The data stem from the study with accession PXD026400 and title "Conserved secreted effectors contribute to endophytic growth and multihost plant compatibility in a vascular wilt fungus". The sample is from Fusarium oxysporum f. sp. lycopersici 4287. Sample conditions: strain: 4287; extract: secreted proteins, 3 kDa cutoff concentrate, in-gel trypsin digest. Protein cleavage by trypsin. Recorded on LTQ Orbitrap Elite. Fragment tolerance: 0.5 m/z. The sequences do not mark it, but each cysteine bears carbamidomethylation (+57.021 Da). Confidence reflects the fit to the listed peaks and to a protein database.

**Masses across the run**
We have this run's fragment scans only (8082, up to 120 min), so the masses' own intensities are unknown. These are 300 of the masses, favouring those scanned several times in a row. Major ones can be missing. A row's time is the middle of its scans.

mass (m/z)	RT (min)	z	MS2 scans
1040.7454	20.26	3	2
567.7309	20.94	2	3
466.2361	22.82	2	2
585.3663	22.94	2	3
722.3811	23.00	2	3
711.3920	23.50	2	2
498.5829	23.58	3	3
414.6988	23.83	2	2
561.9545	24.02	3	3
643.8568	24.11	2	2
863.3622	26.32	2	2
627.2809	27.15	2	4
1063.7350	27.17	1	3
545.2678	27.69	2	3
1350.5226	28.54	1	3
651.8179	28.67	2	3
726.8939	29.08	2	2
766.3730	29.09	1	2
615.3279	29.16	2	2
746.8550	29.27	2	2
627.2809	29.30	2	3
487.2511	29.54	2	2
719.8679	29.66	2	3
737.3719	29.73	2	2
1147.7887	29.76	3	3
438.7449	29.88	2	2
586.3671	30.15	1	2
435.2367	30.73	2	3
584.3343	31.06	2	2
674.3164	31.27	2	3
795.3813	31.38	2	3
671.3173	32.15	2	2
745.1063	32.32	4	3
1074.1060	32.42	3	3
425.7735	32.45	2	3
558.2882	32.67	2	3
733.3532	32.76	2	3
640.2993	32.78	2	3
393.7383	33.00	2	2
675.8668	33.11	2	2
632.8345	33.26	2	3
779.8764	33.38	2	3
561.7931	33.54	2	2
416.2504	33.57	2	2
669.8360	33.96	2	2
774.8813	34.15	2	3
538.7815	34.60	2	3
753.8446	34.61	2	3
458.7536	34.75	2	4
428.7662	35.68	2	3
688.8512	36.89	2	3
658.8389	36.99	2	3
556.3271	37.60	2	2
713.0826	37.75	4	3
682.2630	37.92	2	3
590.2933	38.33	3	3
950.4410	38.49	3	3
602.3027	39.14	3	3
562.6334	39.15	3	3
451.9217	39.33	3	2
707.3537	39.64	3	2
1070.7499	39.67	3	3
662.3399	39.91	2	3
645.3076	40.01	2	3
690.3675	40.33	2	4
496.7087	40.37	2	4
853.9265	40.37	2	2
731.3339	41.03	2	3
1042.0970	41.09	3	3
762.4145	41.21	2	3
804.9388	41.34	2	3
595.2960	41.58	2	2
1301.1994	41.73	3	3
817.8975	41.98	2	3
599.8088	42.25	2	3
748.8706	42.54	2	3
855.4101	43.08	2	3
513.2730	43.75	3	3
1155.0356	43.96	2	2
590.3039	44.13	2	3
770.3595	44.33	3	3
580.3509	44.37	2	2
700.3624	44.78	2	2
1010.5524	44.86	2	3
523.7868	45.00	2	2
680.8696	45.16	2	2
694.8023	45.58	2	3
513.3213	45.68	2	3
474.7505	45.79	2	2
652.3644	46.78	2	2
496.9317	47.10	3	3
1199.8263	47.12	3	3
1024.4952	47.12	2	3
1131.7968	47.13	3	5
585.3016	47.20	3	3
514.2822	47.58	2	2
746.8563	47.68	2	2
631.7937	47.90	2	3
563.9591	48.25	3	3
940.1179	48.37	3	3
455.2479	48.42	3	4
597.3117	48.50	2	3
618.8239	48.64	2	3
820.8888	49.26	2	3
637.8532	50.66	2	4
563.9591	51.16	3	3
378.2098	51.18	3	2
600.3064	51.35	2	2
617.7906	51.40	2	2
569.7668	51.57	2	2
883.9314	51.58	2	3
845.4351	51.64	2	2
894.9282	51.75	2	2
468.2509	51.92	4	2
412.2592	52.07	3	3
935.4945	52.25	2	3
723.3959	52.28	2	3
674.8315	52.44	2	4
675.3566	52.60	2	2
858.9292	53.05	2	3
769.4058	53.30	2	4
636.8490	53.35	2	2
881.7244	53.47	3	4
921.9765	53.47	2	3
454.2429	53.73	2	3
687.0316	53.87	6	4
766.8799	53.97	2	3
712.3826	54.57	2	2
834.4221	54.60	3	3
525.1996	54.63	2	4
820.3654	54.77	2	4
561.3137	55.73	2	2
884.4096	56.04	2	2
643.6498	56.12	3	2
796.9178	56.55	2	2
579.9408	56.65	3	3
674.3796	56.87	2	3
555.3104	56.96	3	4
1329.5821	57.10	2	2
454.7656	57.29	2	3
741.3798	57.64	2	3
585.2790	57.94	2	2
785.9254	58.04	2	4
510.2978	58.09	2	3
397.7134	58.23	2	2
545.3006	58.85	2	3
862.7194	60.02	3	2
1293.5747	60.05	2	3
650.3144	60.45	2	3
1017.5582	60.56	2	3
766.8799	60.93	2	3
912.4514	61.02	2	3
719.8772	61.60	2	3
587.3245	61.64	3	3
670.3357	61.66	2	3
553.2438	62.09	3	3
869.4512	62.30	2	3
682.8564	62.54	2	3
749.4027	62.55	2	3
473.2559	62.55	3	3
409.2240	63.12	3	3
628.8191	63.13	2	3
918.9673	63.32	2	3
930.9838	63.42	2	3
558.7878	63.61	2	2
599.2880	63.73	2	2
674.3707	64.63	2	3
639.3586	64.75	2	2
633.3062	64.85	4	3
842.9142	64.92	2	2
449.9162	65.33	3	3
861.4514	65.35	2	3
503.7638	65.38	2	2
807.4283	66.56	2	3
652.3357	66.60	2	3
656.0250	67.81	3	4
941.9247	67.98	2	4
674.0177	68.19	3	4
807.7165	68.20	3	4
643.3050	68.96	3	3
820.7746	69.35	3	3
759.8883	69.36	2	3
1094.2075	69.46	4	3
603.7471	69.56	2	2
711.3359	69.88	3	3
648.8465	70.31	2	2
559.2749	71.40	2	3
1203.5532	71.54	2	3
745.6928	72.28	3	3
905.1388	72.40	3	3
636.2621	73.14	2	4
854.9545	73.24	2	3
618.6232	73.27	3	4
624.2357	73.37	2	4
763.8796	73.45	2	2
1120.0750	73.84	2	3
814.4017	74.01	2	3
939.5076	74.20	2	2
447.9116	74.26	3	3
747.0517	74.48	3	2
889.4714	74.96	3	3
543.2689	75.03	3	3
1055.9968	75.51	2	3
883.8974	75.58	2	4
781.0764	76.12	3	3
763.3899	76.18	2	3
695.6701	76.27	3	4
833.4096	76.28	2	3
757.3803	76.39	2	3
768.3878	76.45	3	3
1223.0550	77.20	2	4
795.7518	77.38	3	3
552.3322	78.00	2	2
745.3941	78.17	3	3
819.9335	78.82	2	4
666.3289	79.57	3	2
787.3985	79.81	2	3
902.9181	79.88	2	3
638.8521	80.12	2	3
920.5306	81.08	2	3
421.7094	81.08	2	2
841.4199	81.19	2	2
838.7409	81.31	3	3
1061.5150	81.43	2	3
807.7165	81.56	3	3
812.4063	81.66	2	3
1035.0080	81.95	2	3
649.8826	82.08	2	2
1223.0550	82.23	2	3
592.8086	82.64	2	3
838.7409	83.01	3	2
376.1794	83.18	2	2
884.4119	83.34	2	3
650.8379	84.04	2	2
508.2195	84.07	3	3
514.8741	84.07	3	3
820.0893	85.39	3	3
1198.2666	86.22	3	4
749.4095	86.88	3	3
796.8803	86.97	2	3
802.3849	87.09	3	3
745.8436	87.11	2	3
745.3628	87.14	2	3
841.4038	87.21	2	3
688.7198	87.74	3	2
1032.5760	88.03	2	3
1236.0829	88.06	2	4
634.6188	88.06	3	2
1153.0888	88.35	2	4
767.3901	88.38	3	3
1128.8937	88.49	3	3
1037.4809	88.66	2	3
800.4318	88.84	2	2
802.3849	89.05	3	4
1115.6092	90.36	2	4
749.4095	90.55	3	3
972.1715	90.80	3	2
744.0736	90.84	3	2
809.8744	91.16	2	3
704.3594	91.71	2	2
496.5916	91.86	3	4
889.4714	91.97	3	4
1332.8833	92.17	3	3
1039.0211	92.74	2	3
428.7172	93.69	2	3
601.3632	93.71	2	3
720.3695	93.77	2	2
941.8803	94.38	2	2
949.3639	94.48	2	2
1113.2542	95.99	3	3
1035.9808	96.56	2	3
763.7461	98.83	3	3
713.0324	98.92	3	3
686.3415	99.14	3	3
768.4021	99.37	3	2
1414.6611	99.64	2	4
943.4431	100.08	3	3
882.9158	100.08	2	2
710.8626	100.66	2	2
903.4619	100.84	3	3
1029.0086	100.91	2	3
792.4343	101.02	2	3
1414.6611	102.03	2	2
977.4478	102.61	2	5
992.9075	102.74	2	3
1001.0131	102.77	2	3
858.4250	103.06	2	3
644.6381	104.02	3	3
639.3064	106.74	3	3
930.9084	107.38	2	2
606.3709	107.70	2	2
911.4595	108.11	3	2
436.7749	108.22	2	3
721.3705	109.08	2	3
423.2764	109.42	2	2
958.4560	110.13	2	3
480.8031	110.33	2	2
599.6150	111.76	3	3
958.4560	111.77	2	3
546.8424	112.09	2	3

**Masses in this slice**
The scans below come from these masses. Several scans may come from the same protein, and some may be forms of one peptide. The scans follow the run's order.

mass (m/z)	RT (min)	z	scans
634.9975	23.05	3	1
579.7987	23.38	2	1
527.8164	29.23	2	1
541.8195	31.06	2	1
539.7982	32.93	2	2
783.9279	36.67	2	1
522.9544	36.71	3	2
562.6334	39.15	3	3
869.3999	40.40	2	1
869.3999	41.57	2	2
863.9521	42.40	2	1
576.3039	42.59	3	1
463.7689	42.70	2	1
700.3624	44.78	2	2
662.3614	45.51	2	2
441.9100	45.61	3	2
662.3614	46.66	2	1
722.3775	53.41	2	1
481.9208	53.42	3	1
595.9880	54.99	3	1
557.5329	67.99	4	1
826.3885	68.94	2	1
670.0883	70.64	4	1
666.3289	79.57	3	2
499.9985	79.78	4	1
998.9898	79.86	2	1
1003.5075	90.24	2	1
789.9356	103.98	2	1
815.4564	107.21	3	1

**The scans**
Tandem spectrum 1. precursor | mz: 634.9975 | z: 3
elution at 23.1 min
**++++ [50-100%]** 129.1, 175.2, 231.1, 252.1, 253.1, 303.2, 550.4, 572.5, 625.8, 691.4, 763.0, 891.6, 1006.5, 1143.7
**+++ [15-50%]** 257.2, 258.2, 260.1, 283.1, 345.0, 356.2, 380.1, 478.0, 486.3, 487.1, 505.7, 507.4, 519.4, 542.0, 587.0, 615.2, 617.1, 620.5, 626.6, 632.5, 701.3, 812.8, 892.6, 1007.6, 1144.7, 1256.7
Assigned peaks: 175.2 (y1) | 303.2 (y2) | 519.4 (y4) | 620.5 (y5) | 691.4 (y6) | 891.6 (y8) | 1006.5 (y9) | 1143.7 (y10) | 572.5 (y10 2+) | 1256.7 (y11) | 550.4 (b10 2+) | 892.6 (y8 iso1) | 1007.6 (y9 iso1) | 1144.7 (y10 iso1)
Interpretation: KHNPAVLHDSIATSEQR
Match confidence: 99%
From: Acid phosphatase (FOXG_16878, A0A0J9W8R6)

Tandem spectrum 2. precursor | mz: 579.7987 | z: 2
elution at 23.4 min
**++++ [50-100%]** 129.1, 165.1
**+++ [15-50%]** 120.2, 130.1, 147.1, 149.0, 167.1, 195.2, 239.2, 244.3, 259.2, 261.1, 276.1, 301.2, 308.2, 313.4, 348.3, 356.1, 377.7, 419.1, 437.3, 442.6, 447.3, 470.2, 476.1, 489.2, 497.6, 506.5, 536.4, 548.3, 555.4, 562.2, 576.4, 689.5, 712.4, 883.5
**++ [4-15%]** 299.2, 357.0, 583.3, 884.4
Assigned peaks: 147.1 (y1) | 261.1 (y2) | 348.3 (y3) | 447.3 (y4) | 576.4 (y5) | 689.5 (y6) | 883.5 (y8) | 442.6 (y8 2+) | 506.5 (y9 2+) | 276.1 (b2) | 470.2 (b4) | 583.3 (b5) | 712.4 (b6) | 129.1 (y1-H2O) | 259.2 (b2-NH3) | 884.4 (y8 iso1)
Interpretation: FQGHIEVSNK
Match confidence: 99%
From: alanine--glyoxylate transaminase (FOXG_12829, A0A0J9VQK9)

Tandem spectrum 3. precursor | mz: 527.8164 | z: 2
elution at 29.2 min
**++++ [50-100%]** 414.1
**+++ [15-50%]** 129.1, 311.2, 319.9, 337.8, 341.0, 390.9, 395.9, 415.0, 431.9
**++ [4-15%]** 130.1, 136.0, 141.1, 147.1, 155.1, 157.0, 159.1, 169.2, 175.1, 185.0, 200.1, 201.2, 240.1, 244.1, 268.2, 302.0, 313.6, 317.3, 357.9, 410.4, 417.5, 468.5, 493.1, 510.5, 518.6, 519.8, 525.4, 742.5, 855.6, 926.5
Assigned peaks: 147.1 (y1) | 317.3 (y3) | 414.1 (y4) | 742.5 (y7) | 855.6 (y8) | 926.5 (y9) | 200.1 (b2) | 129.1 (y1-H2O) | 525.4 (b5-NH3) | 518.6 (precursor-H2O 2+) | 415.0 (y4 iso1)
Interpretation: KALNDVPGLK
Match confidence: 99%
From: Alcohol dehydrogenase (NADP+) (FOXG_11406, A0A0J9VK05)

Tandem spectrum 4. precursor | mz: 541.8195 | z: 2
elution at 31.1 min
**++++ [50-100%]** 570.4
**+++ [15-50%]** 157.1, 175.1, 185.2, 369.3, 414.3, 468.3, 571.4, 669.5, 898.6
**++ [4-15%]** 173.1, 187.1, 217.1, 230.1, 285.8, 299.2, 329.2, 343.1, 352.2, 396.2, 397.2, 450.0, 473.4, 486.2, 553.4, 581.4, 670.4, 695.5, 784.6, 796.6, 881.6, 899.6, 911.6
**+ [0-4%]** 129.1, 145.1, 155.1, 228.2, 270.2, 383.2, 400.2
Assigned peaks: 175.1 (y1) | 473.4 (y4) | 570.4 (y5) | 285.8 (y5 2+) | 669.5 (y6) | 784.6 (y7) | 898.6 (y8) | 450.0 (y8 2+) | 185.2 (b2) | 299.2 (b3) | 414.3 (b4) | 553.4 (y5-NH3) | 881.6 (y8-NH3) | 396.2 (b4-H2O) | 157.1 (a2 or y1-H2O) | 571.4 (y5 iso1) | 670.4 (y6 iso1) | 899.6 (y8 iso1)
Interpretation: ALNDVPGLKR
Match confidence: 99%
From: Alcohol dehydrogenase (NADP+) (FOXG_11406, A0A0J9VK05)

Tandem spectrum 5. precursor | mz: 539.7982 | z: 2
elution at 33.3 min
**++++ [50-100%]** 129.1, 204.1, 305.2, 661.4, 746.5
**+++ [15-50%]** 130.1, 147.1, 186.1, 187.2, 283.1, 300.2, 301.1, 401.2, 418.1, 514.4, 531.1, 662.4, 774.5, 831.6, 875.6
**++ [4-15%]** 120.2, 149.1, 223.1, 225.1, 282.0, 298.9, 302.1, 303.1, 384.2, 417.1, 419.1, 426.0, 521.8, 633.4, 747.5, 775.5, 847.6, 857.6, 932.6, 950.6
Assigned peaks: 147.1 (y1) | 204.1 (y2) | 305.2 (y3) | 418.1 (y4) | 401.2 (b3) | 514.4 (b4) | 661.4 (b5) | 774.5 (b6) | 875.6 (b7) | 932.6 (b8) | 186.1 (y2-H2O) | 187.2 (y2-NH3) | 384.2 (b3-NH3) | 857.6 (b7-H2O) | 129.1 (a1) | 847.6 (a7) | 531.1 (precursor-H2O 2+) | 120.2 (imm. F) | 662.4 (b5 iso1) | 775.5 (b6 iso1)
Interpretation: REDIFITGK
Match confidence: 99%
From: Alcohol dehydrogenase (NADP+) (FOXG_11406, A0A0J9VK05)

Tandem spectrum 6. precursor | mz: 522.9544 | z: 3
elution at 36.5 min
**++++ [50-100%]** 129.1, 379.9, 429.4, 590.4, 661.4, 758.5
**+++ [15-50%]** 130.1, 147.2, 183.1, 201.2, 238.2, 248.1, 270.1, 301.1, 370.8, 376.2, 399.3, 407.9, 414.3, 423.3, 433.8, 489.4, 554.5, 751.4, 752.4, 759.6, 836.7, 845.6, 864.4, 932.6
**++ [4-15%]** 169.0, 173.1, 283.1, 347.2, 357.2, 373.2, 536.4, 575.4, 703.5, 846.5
Assigned peaks: 147.2 (y1) | 248.1 (y2) | 347.2 (y3) | 575.4 (y5) | 703.5 (y6) | 399.3 (y10 3+) | 373.2 (b3) | 536.4 (b4) | 751.4 (b6) | 376.2 (b6 2+) | 864.4 (b7) | 554.5 (b9 2+) | 407.9 (b10 3+) | 129.1 (y1-H2O) | 752.4 (b6 iso1)
Interpretation: SREYTNIKDLVTK
Match confidence: 99%
From: ribonuclease T2 (FOXG_12372, A0A0J9VQE0)

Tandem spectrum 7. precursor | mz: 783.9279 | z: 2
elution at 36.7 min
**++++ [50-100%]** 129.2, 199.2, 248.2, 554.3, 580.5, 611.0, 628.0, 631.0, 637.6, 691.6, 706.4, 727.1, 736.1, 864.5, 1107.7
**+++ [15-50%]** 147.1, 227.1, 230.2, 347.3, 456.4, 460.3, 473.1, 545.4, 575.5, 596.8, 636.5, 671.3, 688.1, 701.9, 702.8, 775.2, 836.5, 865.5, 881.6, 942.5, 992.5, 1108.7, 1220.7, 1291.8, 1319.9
The same neutral mass as scan 6, in a different charge state and at about the same time. Recurring here: scan 6's b7, y1, y2, y3 and y5.
Assigned peaks: 147.1 (y1) | 248.2 (y2) | 347.3 (y3) | 460.3 (y4) | 575.5 (y5) | 864.5 (b7) | 992.5 (b8) | 1107.7 (b9) | 1220.7 (b10) | 611.0 (b10 2+) | 1319.9 (b11) | 129.2 (y1-H2O) | 1291.8 (a11) | 775.2 (precursor-H2O 2+) | 865.5 (b7 iso1) | 1108.7 (b9 iso1)
Interpretation: SREYTNIKDLVTK
Match confidence: 99%
From: ribonuclease T2 (FOXG_12372, A0A0J9VQE0)

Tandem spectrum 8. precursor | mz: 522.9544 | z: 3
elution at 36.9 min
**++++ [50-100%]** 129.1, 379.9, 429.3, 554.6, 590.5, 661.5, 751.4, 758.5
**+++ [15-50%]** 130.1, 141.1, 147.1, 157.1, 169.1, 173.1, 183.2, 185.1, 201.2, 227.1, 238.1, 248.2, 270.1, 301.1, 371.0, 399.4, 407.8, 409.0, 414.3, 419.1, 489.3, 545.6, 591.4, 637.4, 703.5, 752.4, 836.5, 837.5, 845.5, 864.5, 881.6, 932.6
Same precursor as scan 6 and at about the same time. Recurring here: scan 6's b6, b7, b9 2+, b10 3+, y1, y2 and y6.
Assigned peaks: 147.1 (y1) | 248.2 (y2) | 703.5 (y6) | 637.4 (b5) | 751.4 (b6) | 864.5 (b7) | 554.6 (b9 2+) | 407.8 (b10 3+) | 129.1 (y1-H2O) | 227.1 (b2-NH3) | 545.6 (b9-H2O 2+) | 752.4 (b6 iso1)
Interpretation: SREYTNIKDLVTK
Match confidence: 99%
From: ribonuclease T2 (FOXG_12372, A0A0J9VQE0)

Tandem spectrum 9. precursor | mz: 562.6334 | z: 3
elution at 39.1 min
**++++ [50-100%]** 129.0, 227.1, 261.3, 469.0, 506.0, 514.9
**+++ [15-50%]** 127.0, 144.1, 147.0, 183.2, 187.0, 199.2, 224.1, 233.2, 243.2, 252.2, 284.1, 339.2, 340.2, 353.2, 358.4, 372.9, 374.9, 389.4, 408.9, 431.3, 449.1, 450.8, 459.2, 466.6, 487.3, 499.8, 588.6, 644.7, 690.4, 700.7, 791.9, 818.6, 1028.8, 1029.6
Assigned peaks: 147.0 (y1) | 261.3 (y2) | 389.4 (y3) | 690.4 (y6) | 818.6 (y7) | 466.6 (y8 2+) | 1028.8 (y9) | 514.9 (y9 2+) | 588.6 (y10 2+) | 644.7 (y11 2+) | 243.2 (y2-H2O) | 700.7 (y12-H2O 2+) | 252.2 (b3-NH3) | 144.1 (a2) | 506.0 (y13 3+ or y9-H2O 2+) | 1029.6 (y9 iso1)
Interpretation: NGPELFPLKADDKNK
Match confidence: 99%
From: Alcohol dehydrogenase (NADP+) (FOXG_11406, A0A0J9VK05)

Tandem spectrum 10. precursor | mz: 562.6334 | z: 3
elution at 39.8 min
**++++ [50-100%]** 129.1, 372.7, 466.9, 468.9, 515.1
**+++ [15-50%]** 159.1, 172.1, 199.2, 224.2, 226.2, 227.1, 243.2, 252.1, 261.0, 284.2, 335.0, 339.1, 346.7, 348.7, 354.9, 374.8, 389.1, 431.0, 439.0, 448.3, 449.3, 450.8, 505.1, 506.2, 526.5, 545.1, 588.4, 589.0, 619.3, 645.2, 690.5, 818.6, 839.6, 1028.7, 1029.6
The same precursor as scan 9. Shared peaks include that scan's y2, y6, y7, y9, y9 2+, y10 2+ and y11 2+.
Assigned peaks: 261.0 (y2) | 619.3 (y5) | 690.5 (y6) | 818.6 (y7) | 1028.7 (y9) | 515.1 (y9 2+) | 588.4 (y10 2+) | 645.2 (y11 2+) | 172.1 (b2) | 129.1 (y1-H2O) | 243.2 (y2-H2O) | 252.1 (b3-NH3) | 1029.6 (y9 iso1)
Interpretation: NGPELFPLKADDKNK
Match confidence: 99%
From: Alcohol dehydrogenase (NADP+) (FOXG_11406, A0A0J9VK05)

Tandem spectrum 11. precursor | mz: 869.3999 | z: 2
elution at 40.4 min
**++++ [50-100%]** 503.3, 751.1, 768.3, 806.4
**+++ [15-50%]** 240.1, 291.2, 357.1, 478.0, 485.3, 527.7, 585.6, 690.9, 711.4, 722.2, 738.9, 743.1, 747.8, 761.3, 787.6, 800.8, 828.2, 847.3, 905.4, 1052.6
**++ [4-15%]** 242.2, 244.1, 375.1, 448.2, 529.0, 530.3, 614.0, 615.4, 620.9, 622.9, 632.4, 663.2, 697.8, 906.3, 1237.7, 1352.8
Assigned peaks: 291.2 (y3) | 503.3 (y5) | 632.4 (y6) | 806.4 (y8) | 905.4 (y9) | 1052.6 (y10) | 1237.7 (y12) | 1352.8 (y13) | 485.3 (y5-H2O) | 615.4 (y6-NH3) | 240.1 (b3-H2O) | 530.3 (a6) | 906.3 (y9 iso1)
Interpretation: GSLQDGQFVSSEPDGSK
Match confidence: 99%
From: ribonuclease T2 (FOXG_12372, A0A0J9VQE0)

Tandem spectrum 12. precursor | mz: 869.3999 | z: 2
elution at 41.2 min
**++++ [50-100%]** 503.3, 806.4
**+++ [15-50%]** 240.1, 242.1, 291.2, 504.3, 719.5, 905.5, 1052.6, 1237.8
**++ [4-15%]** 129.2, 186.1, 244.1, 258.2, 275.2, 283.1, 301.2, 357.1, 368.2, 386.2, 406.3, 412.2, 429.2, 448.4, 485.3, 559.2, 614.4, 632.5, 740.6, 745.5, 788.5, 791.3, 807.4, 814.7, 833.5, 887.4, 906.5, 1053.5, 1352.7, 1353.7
The same precursor as scan 11. Recurring here: scan 11's y3, y5, y6, y8, y9, y10, y12 and y13.
Assigned peaks: 291.2 (y3) | 406.3 (y4) | 503.3 (y5) | 632.5 (y6) | 719.5 (y7) | 806.4 (y8) | 905.5 (y9) | 1052.6 (y10) | 1237.8 (y12) | 1352.7 (y13) | 258.2 (b3) | 386.2 (b4) | 833.5 (b8) | 129.2 (y1-H2O) | 485.3 (y5-H2O) | 614.4 (y6-H2O) | 887.4 (y9-H2O) | 240.1 (b3-H2O) | 368.2 (b4-H2O) | 504.3 (y5 iso1) | 807.4 (y8 iso1) | 906.5 (y9 iso1) | 1053.5 (y10 iso1) | 1353.7 (y13 iso1)
Interpretation: GSLQDGQFVSSEPDGSK
Match confidence: 99%
From: ribonuclease T2 (FOXG_12372, A0A0J9VQE0)

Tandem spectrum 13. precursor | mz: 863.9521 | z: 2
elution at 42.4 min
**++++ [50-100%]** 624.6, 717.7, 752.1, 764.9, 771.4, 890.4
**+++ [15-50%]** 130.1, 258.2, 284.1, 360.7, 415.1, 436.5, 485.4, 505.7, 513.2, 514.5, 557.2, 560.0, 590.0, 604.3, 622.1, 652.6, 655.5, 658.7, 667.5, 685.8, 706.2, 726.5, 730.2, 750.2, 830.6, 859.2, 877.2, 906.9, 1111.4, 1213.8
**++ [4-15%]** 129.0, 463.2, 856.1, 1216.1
Assigned peaks: 1213.8 (y11) | 750.2 (y14 2+) | 415.1 (b4) | 514.5 (b5) | 726.5 (b14 2+) | 129.0 (y1-H2O) | 130.1 (y1-NH3) | 258.2 (a3 or y2-H2O)
Interpretation: LDGEVGGRPQLSEIEK
Match confidence: 90%
From: alanine--glyoxylate transaminase (FOXG_12829, A0A0J9VQK9)

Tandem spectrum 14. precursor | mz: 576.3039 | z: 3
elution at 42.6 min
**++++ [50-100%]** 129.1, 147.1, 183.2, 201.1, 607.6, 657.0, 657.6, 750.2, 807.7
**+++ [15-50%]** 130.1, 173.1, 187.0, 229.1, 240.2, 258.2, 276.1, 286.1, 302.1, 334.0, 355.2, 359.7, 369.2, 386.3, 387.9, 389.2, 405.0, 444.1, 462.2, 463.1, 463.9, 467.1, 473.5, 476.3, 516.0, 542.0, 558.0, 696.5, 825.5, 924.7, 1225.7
Assigned peaks: 147.1 (y1) | 276.1 (y2) | 389.2 (y3) | 359.7 (y6 2+) | 386.3 (y10 3+) | 607.6 (y11 2+) | 657.0 (y12 2+) | 750.2 (y14 2+) | 807.7 (y15 2+) | 229.1 (b2) | 286.1 (b3) | 129.1 (y1-H2O) | 201.1 (a2) | 258.2 (a3 or y2-H2O)
Interpretation: LDGEVGGRPQLSEIEK
Match confidence: 99%
From: alanine--glyoxylate transaminase (FOXG_12829, A0A0J9VQK9)

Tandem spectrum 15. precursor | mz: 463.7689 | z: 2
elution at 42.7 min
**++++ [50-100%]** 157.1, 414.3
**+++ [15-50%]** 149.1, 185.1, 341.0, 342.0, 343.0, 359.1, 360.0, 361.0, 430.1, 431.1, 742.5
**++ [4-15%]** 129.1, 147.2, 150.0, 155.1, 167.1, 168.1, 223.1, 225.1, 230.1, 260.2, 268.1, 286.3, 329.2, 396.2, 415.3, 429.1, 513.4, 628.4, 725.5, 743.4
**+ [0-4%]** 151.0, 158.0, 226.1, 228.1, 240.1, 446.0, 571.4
Against scan 3, this peptide measures about 128.10 Da lighter. The peaks in common include scan 3's y1, y4 and y7.
Assigned peaks: 147.2 (y1) | 260.2 (y2) | 414.3 (y4) | 513.4 (y5) | 628.4 (y6) | 742.5 (y7) | 185.1 (b2) | 129.1 (y1-H2O) | 167.1 (b2-H2O) | 396.2 (b4-H2O) | 157.1 (a2) | 415.3 (y4 iso1) | 743.4 (y7 iso1)
Interpretation: ALNDVPGLK
Match confidence: 99%
From: Alcohol dehydrogenase (NADP+) (FOXG_11406, A0A0J9VK05)

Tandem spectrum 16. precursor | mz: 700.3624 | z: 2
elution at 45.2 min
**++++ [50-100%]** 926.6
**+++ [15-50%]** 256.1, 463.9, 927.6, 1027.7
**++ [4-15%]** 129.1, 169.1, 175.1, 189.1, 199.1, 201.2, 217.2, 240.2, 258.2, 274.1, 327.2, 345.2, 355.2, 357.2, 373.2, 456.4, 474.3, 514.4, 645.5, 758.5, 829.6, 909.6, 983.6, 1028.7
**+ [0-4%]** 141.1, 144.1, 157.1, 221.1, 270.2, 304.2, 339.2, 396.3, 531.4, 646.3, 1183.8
Assigned peaks: 175.1 (y1) | 304.2 (y2) | 531.4 (y4) | 645.5 (y5) | 758.5 (y6) | 829.6 (y7) | 926.6 (y8) | 463.9 (y8 2+) | 1027.7 (y9) | 1183.8 (y11) | 217.2 (b2) | 274.1 (b3) | 373.2 (b4) | 474.3 (b5) | 157.1 (y1-H2O) | 909.6 (y8-NH3) | 199.1 (b2-H2O) | 256.1 (b3-H2O) | 355.2 (b4-H2O) | 456.4 (b5-H2O) | 189.1 (a2) | 345.2 (a4) | 646.3 (y5 iso1) | 927.6 (y8 iso1) | 1028.7 (y9 iso1)
Interpretation: DTGVTPAINQVER
Match confidence: 99%
From: Alcohol dehydrogenase (NADP+) (FOXG_11406, A0A0J9VK05)

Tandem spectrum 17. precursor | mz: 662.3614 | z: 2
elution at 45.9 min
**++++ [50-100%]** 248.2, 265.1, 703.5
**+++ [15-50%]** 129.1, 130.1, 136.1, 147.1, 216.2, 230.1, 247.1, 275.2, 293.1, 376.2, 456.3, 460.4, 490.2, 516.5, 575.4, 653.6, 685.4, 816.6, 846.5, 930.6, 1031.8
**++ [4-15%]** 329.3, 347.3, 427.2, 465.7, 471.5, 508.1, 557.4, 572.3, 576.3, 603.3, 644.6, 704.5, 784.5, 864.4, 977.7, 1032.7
Against scan 7, the neutral mass is about 243.13 Da lighter. Recurring here: scan 7's y1, y2, y3, y4 and y5. Moved by the same mass: scan 7's b9 to 864.4 (b7 here), b10 to 977.7 (b8 here).
Assigned peaks: 147.1 (y1) | 248.2 (y2) | 347.3 (y3) | 460.4 (y4) | 575.4 (y5) | 703.5 (y6) | 816.6 (y7) | 930.6 (y8) | 1031.8 (y9) | 516.5 (y9 2+) | 293.1 (b2) | 864.4 (b7) | 977.7 (b8) | 129.1 (y1-H2O) | 230.1 (y2-H2O) | 329.3 (y3-H2O) | 557.4 (y5-H2O) | 685.4 (y6-H2O) | 275.2 (b2-H2O) | 376.2 (b3-H2O) | 490.2 (b4-H2O) | 603.3 (b5-H2O) | 846.5 (b7-H2O) | 265.1 (a2) | 653.6 (precursor-H2O 2+) | 136.1 (imm. Y) | 576.3 (y5 iso1) | 704.5 (y6 iso1) | 1032.7 (y9 iso1)
Interpretation: EYTNIKDLVTK
Match confidence: 99%
From: ribonuclease T2 (FOXG_12372, A0A0J9VQE0)

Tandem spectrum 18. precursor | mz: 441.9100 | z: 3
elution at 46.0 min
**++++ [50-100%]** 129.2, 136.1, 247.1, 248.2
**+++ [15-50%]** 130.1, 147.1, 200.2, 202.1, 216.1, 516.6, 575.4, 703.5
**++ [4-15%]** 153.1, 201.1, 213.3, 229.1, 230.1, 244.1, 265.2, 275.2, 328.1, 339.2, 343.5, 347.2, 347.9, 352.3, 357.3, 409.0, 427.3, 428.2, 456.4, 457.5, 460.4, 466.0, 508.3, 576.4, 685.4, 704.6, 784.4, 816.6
The same neutral mass as scan 17, at another charge and at about the same time. Recurring here: that scan's y1, y3, y4, y5, y6, y7 and y9 2+.
Assigned peaks: 147.1 (y1) | 347.2 (y3) | 460.4 (y4) | 575.4 (y5) | 703.5 (y6) | 352.3 (y6 2+) | 816.6 (y7) | 409.0 (y7 2+) | 466.0 (y8 2+) | 516.6 (y9 2+) | 508.3 (b4) | 129.2 (y1-H2O) | 230.1 (y2-H2O) | 685.4 (y6-H2O) | 275.2 (b2-H2O) | 265.2 (a2) | 136.1 (imm. Y) | 576.4 (y5 iso1) | 704.6 (y6 iso1)
Interpretation: EYTNIKDLVTK
Match confidence: 99%
From: ribonuclease T2 (FOXG_12372, A0A0J9VQE0)

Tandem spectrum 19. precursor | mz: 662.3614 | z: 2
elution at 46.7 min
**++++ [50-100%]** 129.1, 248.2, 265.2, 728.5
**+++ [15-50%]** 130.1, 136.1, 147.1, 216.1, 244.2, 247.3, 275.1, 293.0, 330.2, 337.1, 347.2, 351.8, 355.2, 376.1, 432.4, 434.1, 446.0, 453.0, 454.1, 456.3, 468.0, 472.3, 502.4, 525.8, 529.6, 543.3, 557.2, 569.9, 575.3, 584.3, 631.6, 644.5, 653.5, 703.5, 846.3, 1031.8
Same precursor as scan 17. The peaks in common include scan 17's b2, y1, y2, y3, y5, y6 and y9.
Assigned peaks: 147.1 (y1) | 248.2 (y2) | 347.2 (y3) | 575.3 (y5) | 703.5 (y6) | 1031.8 (y9) | 293.0 (b2) | 129.1 (y1-H2O) | 275.1 (b2-H2O) | 376.1 (b3-H2O) | 846.3 (b7-H2O) | 265.2 (a2) | 653.5 (precursor-H2O 2+) | 136.1 (imm. Y)
Interpretation: EYTNIKDLVTK
Match confidence: 99%
From: ribonuclease T2 (FOXG_12372, A0A0J9VQE0)

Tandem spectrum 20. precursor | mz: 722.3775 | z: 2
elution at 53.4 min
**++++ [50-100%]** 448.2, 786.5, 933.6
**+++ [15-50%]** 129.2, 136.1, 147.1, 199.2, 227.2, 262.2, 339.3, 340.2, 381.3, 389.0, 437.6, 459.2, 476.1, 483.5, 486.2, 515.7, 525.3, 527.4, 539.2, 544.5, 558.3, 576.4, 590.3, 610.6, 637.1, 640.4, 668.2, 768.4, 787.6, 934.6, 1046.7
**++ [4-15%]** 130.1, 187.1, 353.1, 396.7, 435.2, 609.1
Relative to scan 9, the neutral mass is about 242.14 Da lighter. Shared peaks include that scan's y1. Moved by the same mass: that scan's y6 to 448.2 (y4 here), y7 to 576.4 (y5 here), y9 to 786.5 (y7 here).
Assigned peaks: 147.1 (y1) | 262.2 (y2) | 448.2 (y4) | 576.4 (y5) | 786.5 (y7) | 933.6 (y8) | 1046.7 (y9) | 637.1 (y11 2+) | 129.2 (y1-H2O) | 558.3 (y5-H2O) | 381.3 (b4-NH3) | 640.4 (b6-H2O) | 787.6 (y7 iso1) | 934.6 (y8 iso1)
Interpretation: NGPELFPLKADDK
Match confidence: 99%
From: Alcohol dehydrogenase (NADP+) (FOXG_11406, A0A0J9VK05)

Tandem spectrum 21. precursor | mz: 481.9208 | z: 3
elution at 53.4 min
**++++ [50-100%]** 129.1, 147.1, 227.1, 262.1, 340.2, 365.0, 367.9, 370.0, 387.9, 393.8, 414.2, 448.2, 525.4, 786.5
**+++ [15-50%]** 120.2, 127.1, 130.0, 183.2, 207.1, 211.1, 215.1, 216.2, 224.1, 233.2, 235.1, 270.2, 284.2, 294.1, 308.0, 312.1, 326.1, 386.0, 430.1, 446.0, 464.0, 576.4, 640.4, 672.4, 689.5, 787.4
The same neutral mass as scan 20, at another charge and at about the same time. The peaks in common include that scan's y1, y2, y4, y5 and y7.
Assigned peaks: 147.1 (y1) | 262.1 (y2) | 448.2 (y4) | 576.4 (y5) | 689.5 (y6) | 786.5 (y7) | 393.8 (y7 2+) | 129.1 (y1-H2O) | 120.2 (imm. F) | 787.4 (y7 iso1)
Interpretation: NGPELFPLKADDK
Match confidence: 99%
From: Alcohol dehydrogenase (NADP+) (FOXG_11406, A0A0J9VK05)

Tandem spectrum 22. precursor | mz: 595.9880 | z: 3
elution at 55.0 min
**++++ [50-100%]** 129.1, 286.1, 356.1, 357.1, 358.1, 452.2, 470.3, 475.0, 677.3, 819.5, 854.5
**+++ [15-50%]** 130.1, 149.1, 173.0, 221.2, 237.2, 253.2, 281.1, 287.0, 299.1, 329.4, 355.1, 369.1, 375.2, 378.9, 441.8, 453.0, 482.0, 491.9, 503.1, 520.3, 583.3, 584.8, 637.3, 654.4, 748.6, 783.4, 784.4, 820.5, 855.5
Assigned peaks: 470.3 (y4) | 583.3 (y5) | 654.4 (y6) | 783.4 (y7) | 854.5 (y8) | 329.4 (b3) | 677.3 (b6) | 748.6 (b7) | 819.5 (b8) | 855.5 (y8 iso1)
Interpretation: KVTYNAAALAEAIHDAK
Match confidence: 99%
From: Glutathione reductase (FOXG_07937, A0A0J9V4K0)

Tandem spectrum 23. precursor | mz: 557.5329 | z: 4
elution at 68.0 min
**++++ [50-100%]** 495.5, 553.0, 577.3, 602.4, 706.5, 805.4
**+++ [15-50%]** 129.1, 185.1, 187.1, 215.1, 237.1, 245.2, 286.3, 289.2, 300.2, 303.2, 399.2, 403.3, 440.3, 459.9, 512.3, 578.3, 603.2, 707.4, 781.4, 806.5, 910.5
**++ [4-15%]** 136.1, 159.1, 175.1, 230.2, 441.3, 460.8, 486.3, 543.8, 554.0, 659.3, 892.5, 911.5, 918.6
Assigned peaks: 175.1 (y1) | 303.2 (y3) | 440.3 (y4) | 577.3 (y5) | 706.5 (y6) | 805.4 (y7) | 403.3 (y7 2+) | 918.6 (y8) | 459.9 (y8 2+) | 495.5 (y9 2+) | 602.4 (y11 2+) | 659.3 (y12 2+) | 230.2 (b2) | 781.4 (b7) | 910.5 (b8) | 512.3 (b9 2+) | 892.5 (b8-H2O) | 289.2 (y5 2+ or b5-H2O 2+) | 136.1 (imm. Y) | 441.3 (y4 iso1) | 707.4 (y6 iso1) | 806.5 (y7 iso1) | 911.5 (b8 iso1)
Interpretation: TKTYTADEIVDALVEHHGAR picked at isotope +1
Match confidence: 99%
From: ribonuclease T2 (FOXG_12372, A0A0J9VQE0)

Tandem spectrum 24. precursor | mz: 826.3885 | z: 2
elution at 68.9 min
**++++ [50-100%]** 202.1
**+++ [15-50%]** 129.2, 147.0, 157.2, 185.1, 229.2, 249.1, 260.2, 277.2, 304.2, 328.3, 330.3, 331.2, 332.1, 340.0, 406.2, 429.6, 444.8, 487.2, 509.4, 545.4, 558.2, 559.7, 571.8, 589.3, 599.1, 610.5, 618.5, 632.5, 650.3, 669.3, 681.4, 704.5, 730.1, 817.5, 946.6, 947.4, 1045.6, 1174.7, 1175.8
Assigned peaks: 147.0 (y1) | 260.2 (y2) | 704.5 (y6) | 817.5 (y7) | 946.6 (y8) | 1045.6 (y9) | 1174.7 (y10) | 202.1 (b2) | 129.2 (y1-H2O) | 185.1 (b2-NH3) | 331.2 (b3-H2O or y3) | 589.3 (b5-H2O or y5) | 1175.8 (y10 iso1)
Interpretation: SNFEEVELDEEAIK
Match confidence: 99%
From: Alcohol dehydrogenase (NADP+) (FOXG_11406, A0A0J9VK05)

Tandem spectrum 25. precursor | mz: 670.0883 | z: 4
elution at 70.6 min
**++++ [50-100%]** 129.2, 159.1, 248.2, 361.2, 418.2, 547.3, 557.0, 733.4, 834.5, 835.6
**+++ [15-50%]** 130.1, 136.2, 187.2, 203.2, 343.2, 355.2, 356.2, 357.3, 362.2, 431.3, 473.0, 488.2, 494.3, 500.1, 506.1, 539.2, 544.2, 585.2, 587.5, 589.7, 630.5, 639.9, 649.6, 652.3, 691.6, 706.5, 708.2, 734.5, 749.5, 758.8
Assigned peaks: 248.2 (y2) | 418.2 (y4) | 547.3 (y5) | 733.4 (y6) | 834.5 (y7) | 187.2 (b2) | 544.2 (b5) | 708.2 (b13 2+) | 159.1 (imm. W)
Interpretation: ADDKNKTELDQGVTLSQTWEAVTK
Match confidence: 90%
From: Alcohol dehydrogenase (NADP+) (FOXG_11406, A0A0J9VK05)

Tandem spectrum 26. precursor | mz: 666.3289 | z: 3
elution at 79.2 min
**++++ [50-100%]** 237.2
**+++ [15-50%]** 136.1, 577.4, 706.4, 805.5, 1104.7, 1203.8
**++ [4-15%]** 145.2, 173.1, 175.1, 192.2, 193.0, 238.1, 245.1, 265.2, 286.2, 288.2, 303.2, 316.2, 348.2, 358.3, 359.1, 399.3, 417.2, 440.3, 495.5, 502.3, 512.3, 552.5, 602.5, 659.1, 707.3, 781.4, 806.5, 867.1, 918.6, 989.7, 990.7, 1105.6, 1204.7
Assigned peaks: 175.1 (y1) | 303.2 (y3) | 440.3 (y4) | 577.4 (y5) | 706.4 (y6) | 805.5 (y7) | 918.6 (y8) | 989.7 (y9) | 495.5 (y9 2+) | 1104.7 (y10) | 1203.8 (y11) | 602.5 (y11 2+) | 659.1 (y12 2+) | 867.1 (y16 2+) | 265.2 (b2) | 552.5 (b5) | 286.2 (y3-NH3) | 348.2 (b3-H2O) | 237.2 (a2) | 136.1 (imm. Y) | 707.3 (y6 iso1) | 806.5 (y7 iso1) | 990.7 (y9 iso1) | 1105.6 (y10 iso1) | 1204.7 (y11 iso1)
Interpretation: TYTADEIVDALVEHHGAR
Match confidence: 99%
From: ribonuclease T2 (FOXG_12372, A0A0J9VQE0)

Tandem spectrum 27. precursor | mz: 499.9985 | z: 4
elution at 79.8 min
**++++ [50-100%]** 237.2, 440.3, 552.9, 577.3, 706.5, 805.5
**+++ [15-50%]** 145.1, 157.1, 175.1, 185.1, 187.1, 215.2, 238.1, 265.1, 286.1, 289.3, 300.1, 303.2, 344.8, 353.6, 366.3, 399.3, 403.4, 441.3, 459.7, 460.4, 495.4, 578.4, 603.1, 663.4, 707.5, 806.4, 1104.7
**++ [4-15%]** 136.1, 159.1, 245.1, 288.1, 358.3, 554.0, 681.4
The same neutral mass as scan 26, at another charge. The peaks in common include scan 26's y1, y3, y4, y5, y6, y7, y9 2+ and y10.
Assigned peaks: 175.1 (y1) | 303.2 (y3) | 440.3 (y4) | 577.3 (y5) | 289.3 (y5 2+) | 706.5 (y6) | 353.6 (y6 2+) | 805.5 (y7) | 403.4 (y7 2+) | 495.4 (y9 2+) | 1104.7 (y10) | 552.9 (y10 2+) | 265.1 (b2) | 366.3 (b3) | 681.4 (b6) | 157.1 (y1-H2O) | 663.4 (b6-H2O) | 237.2 (a2) | 136.1 (imm. Y) | 441.3 (y4 iso1) | 707.5 (y6 iso1) | 806.4 (y7 iso1)
Interpretation: TYTADEIVDALVEHHGAR
Match confidence: 99%
From: ribonuclease T2 (FOXG_12372, A0A0J9VQE0)

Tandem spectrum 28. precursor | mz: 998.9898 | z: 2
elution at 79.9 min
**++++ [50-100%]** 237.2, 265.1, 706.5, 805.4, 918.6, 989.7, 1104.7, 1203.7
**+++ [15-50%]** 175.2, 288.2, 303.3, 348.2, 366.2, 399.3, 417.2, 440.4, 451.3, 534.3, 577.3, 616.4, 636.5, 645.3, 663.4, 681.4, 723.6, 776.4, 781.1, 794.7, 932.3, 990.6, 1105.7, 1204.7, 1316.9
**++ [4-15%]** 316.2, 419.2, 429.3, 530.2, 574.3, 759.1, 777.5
The same neutral mass as scan 27, in a different charge state and at about the same time. Shared peaks include that scan's b6, y1, y3, y4, y5, y6, y7 and y10.
Assigned peaks: 175.2 (y1) | 303.3 (y3) | 440.4 (y4) | 577.3 (y5) | 706.5 (y6) | 805.4 (y7) | 918.6 (y8) | 989.7 (y9) | 1104.7 (y10) | 1203.7 (y11) | 1316.9 (y12) | 723.6 (y13 2+) | 781.1 (y14 2+) | 265.1 (b2) | 366.2 (b3) | 681.4 (b6) | 348.2 (b3-H2O) | 419.2 (b4-H2O) | 534.3 (b5-H2O) | 663.4 (b6-H2O) | 776.4 (b7-H2O) | 237.2 (a2) | 777.5 (b7-H2O iso1) | 990.6 (y9 iso1) | 1105.7 (y10 iso1) | 1204.7 (y11 iso1)
Interpretation: TYTADEIVDALVEHHGAR
Match confidence: 99%
From: ribonuclease T2 (FOXG_12372, A0A0J9VQE0)

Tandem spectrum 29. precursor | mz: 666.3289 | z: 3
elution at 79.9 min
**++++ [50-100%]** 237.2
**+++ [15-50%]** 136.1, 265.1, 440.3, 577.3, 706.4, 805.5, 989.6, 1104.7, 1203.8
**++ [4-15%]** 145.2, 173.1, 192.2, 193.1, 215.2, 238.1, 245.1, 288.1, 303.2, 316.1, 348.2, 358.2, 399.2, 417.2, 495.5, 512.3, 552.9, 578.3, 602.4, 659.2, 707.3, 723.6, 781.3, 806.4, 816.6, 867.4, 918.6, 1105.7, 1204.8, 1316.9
The same precursor as scan 26. Shared peaks include scan 26's y7, y8, y9, y9 2+, y10, y11, y11 2+ and y12 2+.
Assigned peaks: 303.2 (y3) | 440.3 (y4) | 577.3 (y5) | 706.4 (y6) | 805.5 (y7) | 918.6 (y8) | 989.6 (y9) | 495.5 (y9 2+) | 1104.7 (y10) | 552.9 (y10 2+) | 1203.8 (y11) | 602.4 (y11 2+) | 1316.9 (y12) | 659.2 (y12 2+) | 723.6 (y13 2+) | 781.3 (y14 2+) | 816.6 (y15 2+) | 265.1 (b2) | 348.2 (b3-H2O) | 237.2 (a2) | 867.4 (y16 2+ or b16-H2O 2+) | 136.1 (imm. Y) | 578.3 (y5 iso1) | 707.3 (y6 iso1) | 806.4 (y7 iso1) | 1105.7 (y10 iso1) | 1204.8 (y11 iso1)
Interpretation: TYTADEIVDALVEHHGAR
Match confidence: 99%
From: ribonuclease T2 (FOXG_12372, A0A0J9VQE0)

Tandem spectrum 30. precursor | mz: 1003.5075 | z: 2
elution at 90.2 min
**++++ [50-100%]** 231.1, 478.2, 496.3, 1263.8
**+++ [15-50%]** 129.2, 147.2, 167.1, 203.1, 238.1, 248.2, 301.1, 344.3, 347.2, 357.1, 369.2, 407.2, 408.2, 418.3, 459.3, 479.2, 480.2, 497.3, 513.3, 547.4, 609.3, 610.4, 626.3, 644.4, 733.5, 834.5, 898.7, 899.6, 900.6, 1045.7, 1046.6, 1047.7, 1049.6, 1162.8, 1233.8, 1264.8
Relative to scan 25, the neutral mass is about 671.32 Da lighter. Recurring here: scan 25's y2, y4, y5, y6 and y7.
Assigned peaks: 147.2 (y1) | 248.2 (y2) | 347.2 (y3) | 418.3 (y4) | 547.4 (y5) | 733.5 (y6) | 834.5 (y7) | 1049.6 (y9) | 1162.8 (y10) | 1263.8 (y11) | 231.1 (b2) | 344.3 (b3) | 459.3 (b4) | 644.4 (b6) | 129.2 (y1-H2O) | 626.3 (b6-H2O) | 203.1 (a2) | 1264.8 (y11 iso1)
Interpretation: TELDQGVTLSQTWEAVTK
Match confidence: 99%
From: Alcohol dehydrogenase (NADP+) (FOXG_11406, A0A0J9VK05)

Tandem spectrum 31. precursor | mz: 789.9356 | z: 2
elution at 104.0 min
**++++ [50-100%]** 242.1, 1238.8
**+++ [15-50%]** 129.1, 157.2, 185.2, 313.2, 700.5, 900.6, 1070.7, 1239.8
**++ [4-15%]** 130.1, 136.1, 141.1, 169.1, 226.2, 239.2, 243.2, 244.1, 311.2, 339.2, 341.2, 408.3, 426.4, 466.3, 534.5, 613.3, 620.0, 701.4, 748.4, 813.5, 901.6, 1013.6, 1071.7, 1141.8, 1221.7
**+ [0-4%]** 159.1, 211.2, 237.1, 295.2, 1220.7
Assigned peaks: 466.3 (y4) | 613.3 (y5) | 700.5 (y6) | 813.5 (y7) | 900.6 (y8) | 1013.6 (y9) | 1070.7 (y10) | 1141.8 (y11) | 1238.8 (y12) | 620.0 (y12 2+) | 185.2 (b2) | 242.1 (b3) | 341.2 (b4) | 1220.7 (y12-H2O) | 1221.7 (y12-NH3) | 313.2 (a4) | 157.2 (y1-H2O or a2) | 701.4 (y6 iso1) | 901.6 (y8 iso1) | 1071.7 (y10 iso1) | 1239.8 (y12 iso1)
Interpretation: AIGVPAGLSISFFSGR
Match confidence: 99%
From: alanine--glyoxylate transaminase (FOXG_12829, A0A0J9VQK9)

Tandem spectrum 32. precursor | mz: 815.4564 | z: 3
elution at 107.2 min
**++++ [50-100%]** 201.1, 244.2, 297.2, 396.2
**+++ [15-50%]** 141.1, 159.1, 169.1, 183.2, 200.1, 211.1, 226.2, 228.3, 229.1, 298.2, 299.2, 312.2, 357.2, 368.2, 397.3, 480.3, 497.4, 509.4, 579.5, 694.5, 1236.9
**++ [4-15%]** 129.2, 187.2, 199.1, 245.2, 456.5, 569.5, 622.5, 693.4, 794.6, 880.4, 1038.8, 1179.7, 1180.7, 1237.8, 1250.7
Assigned peaks: 244.2 (y2) | 357.2 (y3) | 456.5 (y4) | 569.5 (y5) | 1236.9 (y11) | 229.1 (b2) | 129.2 (y1-H2O) | 226.2 (y2-H2O) | 211.1 (b2-H2O) | 312.2 (b3-H2O) | 480.3 (b5-H2O) | 201.1 (a2) | 159.1 (imm. W) | 1237.8 (y11 iso1)
Interpretation: EVTPAQVILAWSTLDNHIVIPK
Match confidence: 90%
From: Alcohol dehydrogenase (NADP+) (FOXG_11406, A0A0J9VK05)

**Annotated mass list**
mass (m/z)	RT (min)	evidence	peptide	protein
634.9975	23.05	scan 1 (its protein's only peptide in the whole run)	KHNPAVLHDSIATSEQR	Acid phosphatase (A0A0J9W8R6) (rests on one peptide)
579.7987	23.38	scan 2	FQGHIEVSNK	alanine--glyoxylate transaminase (A0A0J9VQK9)
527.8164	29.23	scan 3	KALNDVPGLK	Alcohol dehydrogenase (NADP+) (A0A0J9VK05)
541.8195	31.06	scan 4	ALNDVPGLKR	Alcohol dehydrogenase (NADP+) (A0A0J9VK05)
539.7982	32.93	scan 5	REDIFITGK	Alcohol dehydrogenase (NADP+) (A0A0J9VK05)
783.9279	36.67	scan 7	SREYTNIKDLVTK	ribonuclease T2 (A0A0J9VQE0)
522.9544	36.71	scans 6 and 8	SREYTNIKDLVTK	ribonuclease T2 (A0A0J9VQE0)
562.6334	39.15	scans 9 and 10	NGPELFPLKADDKNK	Alcohol dehydrogenase (NADP+) (A0A0J9VK05)
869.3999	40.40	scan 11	GSLQDGQFVSSEPDGSK	ribonuclease T2 (A0A0J9VQE0)
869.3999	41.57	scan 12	GSLQDGQFVSSEPDGSK	ribonuclease T2 (A0A0J9VQE0)
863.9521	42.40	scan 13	LDGEVGGRPQLSEIEK	alanine--glyoxylate transaminase (A0A0J9VQK9)
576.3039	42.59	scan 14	LDGEVGGRPQLSEIEK	alanine--glyoxylate transaminase (A0A0J9VQK9)
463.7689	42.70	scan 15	ALNDVPGLK	Alcohol dehydrogenase (NADP+) (A0A0J9VK05)
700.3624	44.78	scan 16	DTGVTPAINQVER	Alcohol dehydrogenase (NADP+) (A0A0J9VK05)
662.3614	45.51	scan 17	EYTNIKDLVTK	ribonuclease T2 (A0A0J9VQE0)
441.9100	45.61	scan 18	EYTNIKDLVTK	ribonuclease T2 (A0A0J9VQE0)
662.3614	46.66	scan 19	EYTNIKDLVTK	ribonuclease T2 (A0A0J9VQE0)
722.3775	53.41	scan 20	NGPELFPLKADDK	Alcohol dehydrogenase (NADP+) (A0A0J9VK05)
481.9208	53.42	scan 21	NGPELFPLKADDK	Alcohol dehydrogenase (NADP+) (A0A0J9VK05)
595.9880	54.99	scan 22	KVTYNAAALAEAIHDAK	Glutathione reductase (A0A0J9V4K0)
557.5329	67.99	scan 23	TKTYTADEIVDALVEHHGAR picked at isotope +1	ribonuclease T2 (A0A0J9VQE0)
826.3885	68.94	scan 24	SNFEEVELDEEAIK	Alcohol dehydrogenase (NADP+) (A0A0J9VK05)
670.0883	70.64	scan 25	ADDKNKTELDQGVTLSQTWEAVTK	Alcohol dehydrogenase (NADP+) (A0A0J9VK05)
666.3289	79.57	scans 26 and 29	TYTADEIVDALVEHHGAR	ribonuclease T2 (A0A0J9VQE0)
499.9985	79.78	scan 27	TYTADEIVDALVEHHGAR	ribonuclease T2 (A0A0J9VQE0)
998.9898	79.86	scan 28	TYTADEIVDALVEHHGAR	ribonuclease T2 (A0A0J9VQE0)
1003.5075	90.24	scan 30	TELDQGVTLSQTWEAVTK	Alcohol dehydrogenase (NADP+) (A0A0J9VK05)
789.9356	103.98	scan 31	AIGVPAGLSISFFSGR	alanine--glyoxylate transaminase (A0A0J9VQK9)
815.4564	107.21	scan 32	EVTPAQVILAWSTLDNHIVIPK	Alcohol dehydrogenase (NADP+) (A0A0J9VK05)

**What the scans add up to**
- Scans 2, 13, 14 and 31: 3 peptides of alanine--glyoxylate transaminase (FOXG_12829, A0A0J9VQK9). These scans cover residues 188-203, 274-289 and 354-363 of its 460 residues.
- Scans 3, 4, 5, 9, 10, 15, 16, 20, 21, 24, 25, 30 and 32: 11 peptides of Alcohol dehydrogenase (NADP+) (FOXG_11406, A0A0J9VK05). These scans cover residues 63-81, 121-153, 178-190, 246-267 and 276-289 of its 332 residues.
- Scans 6, 7, 8, 11, 12, 17, 18, 19, 23, 26, 27, 28 and 29: 5 peptides of ribonuclease T2 (FOXG_12372, A0A0J9VQE0). These scans cover residues 98-110, 193-212 and 233-249 of its 263 residues.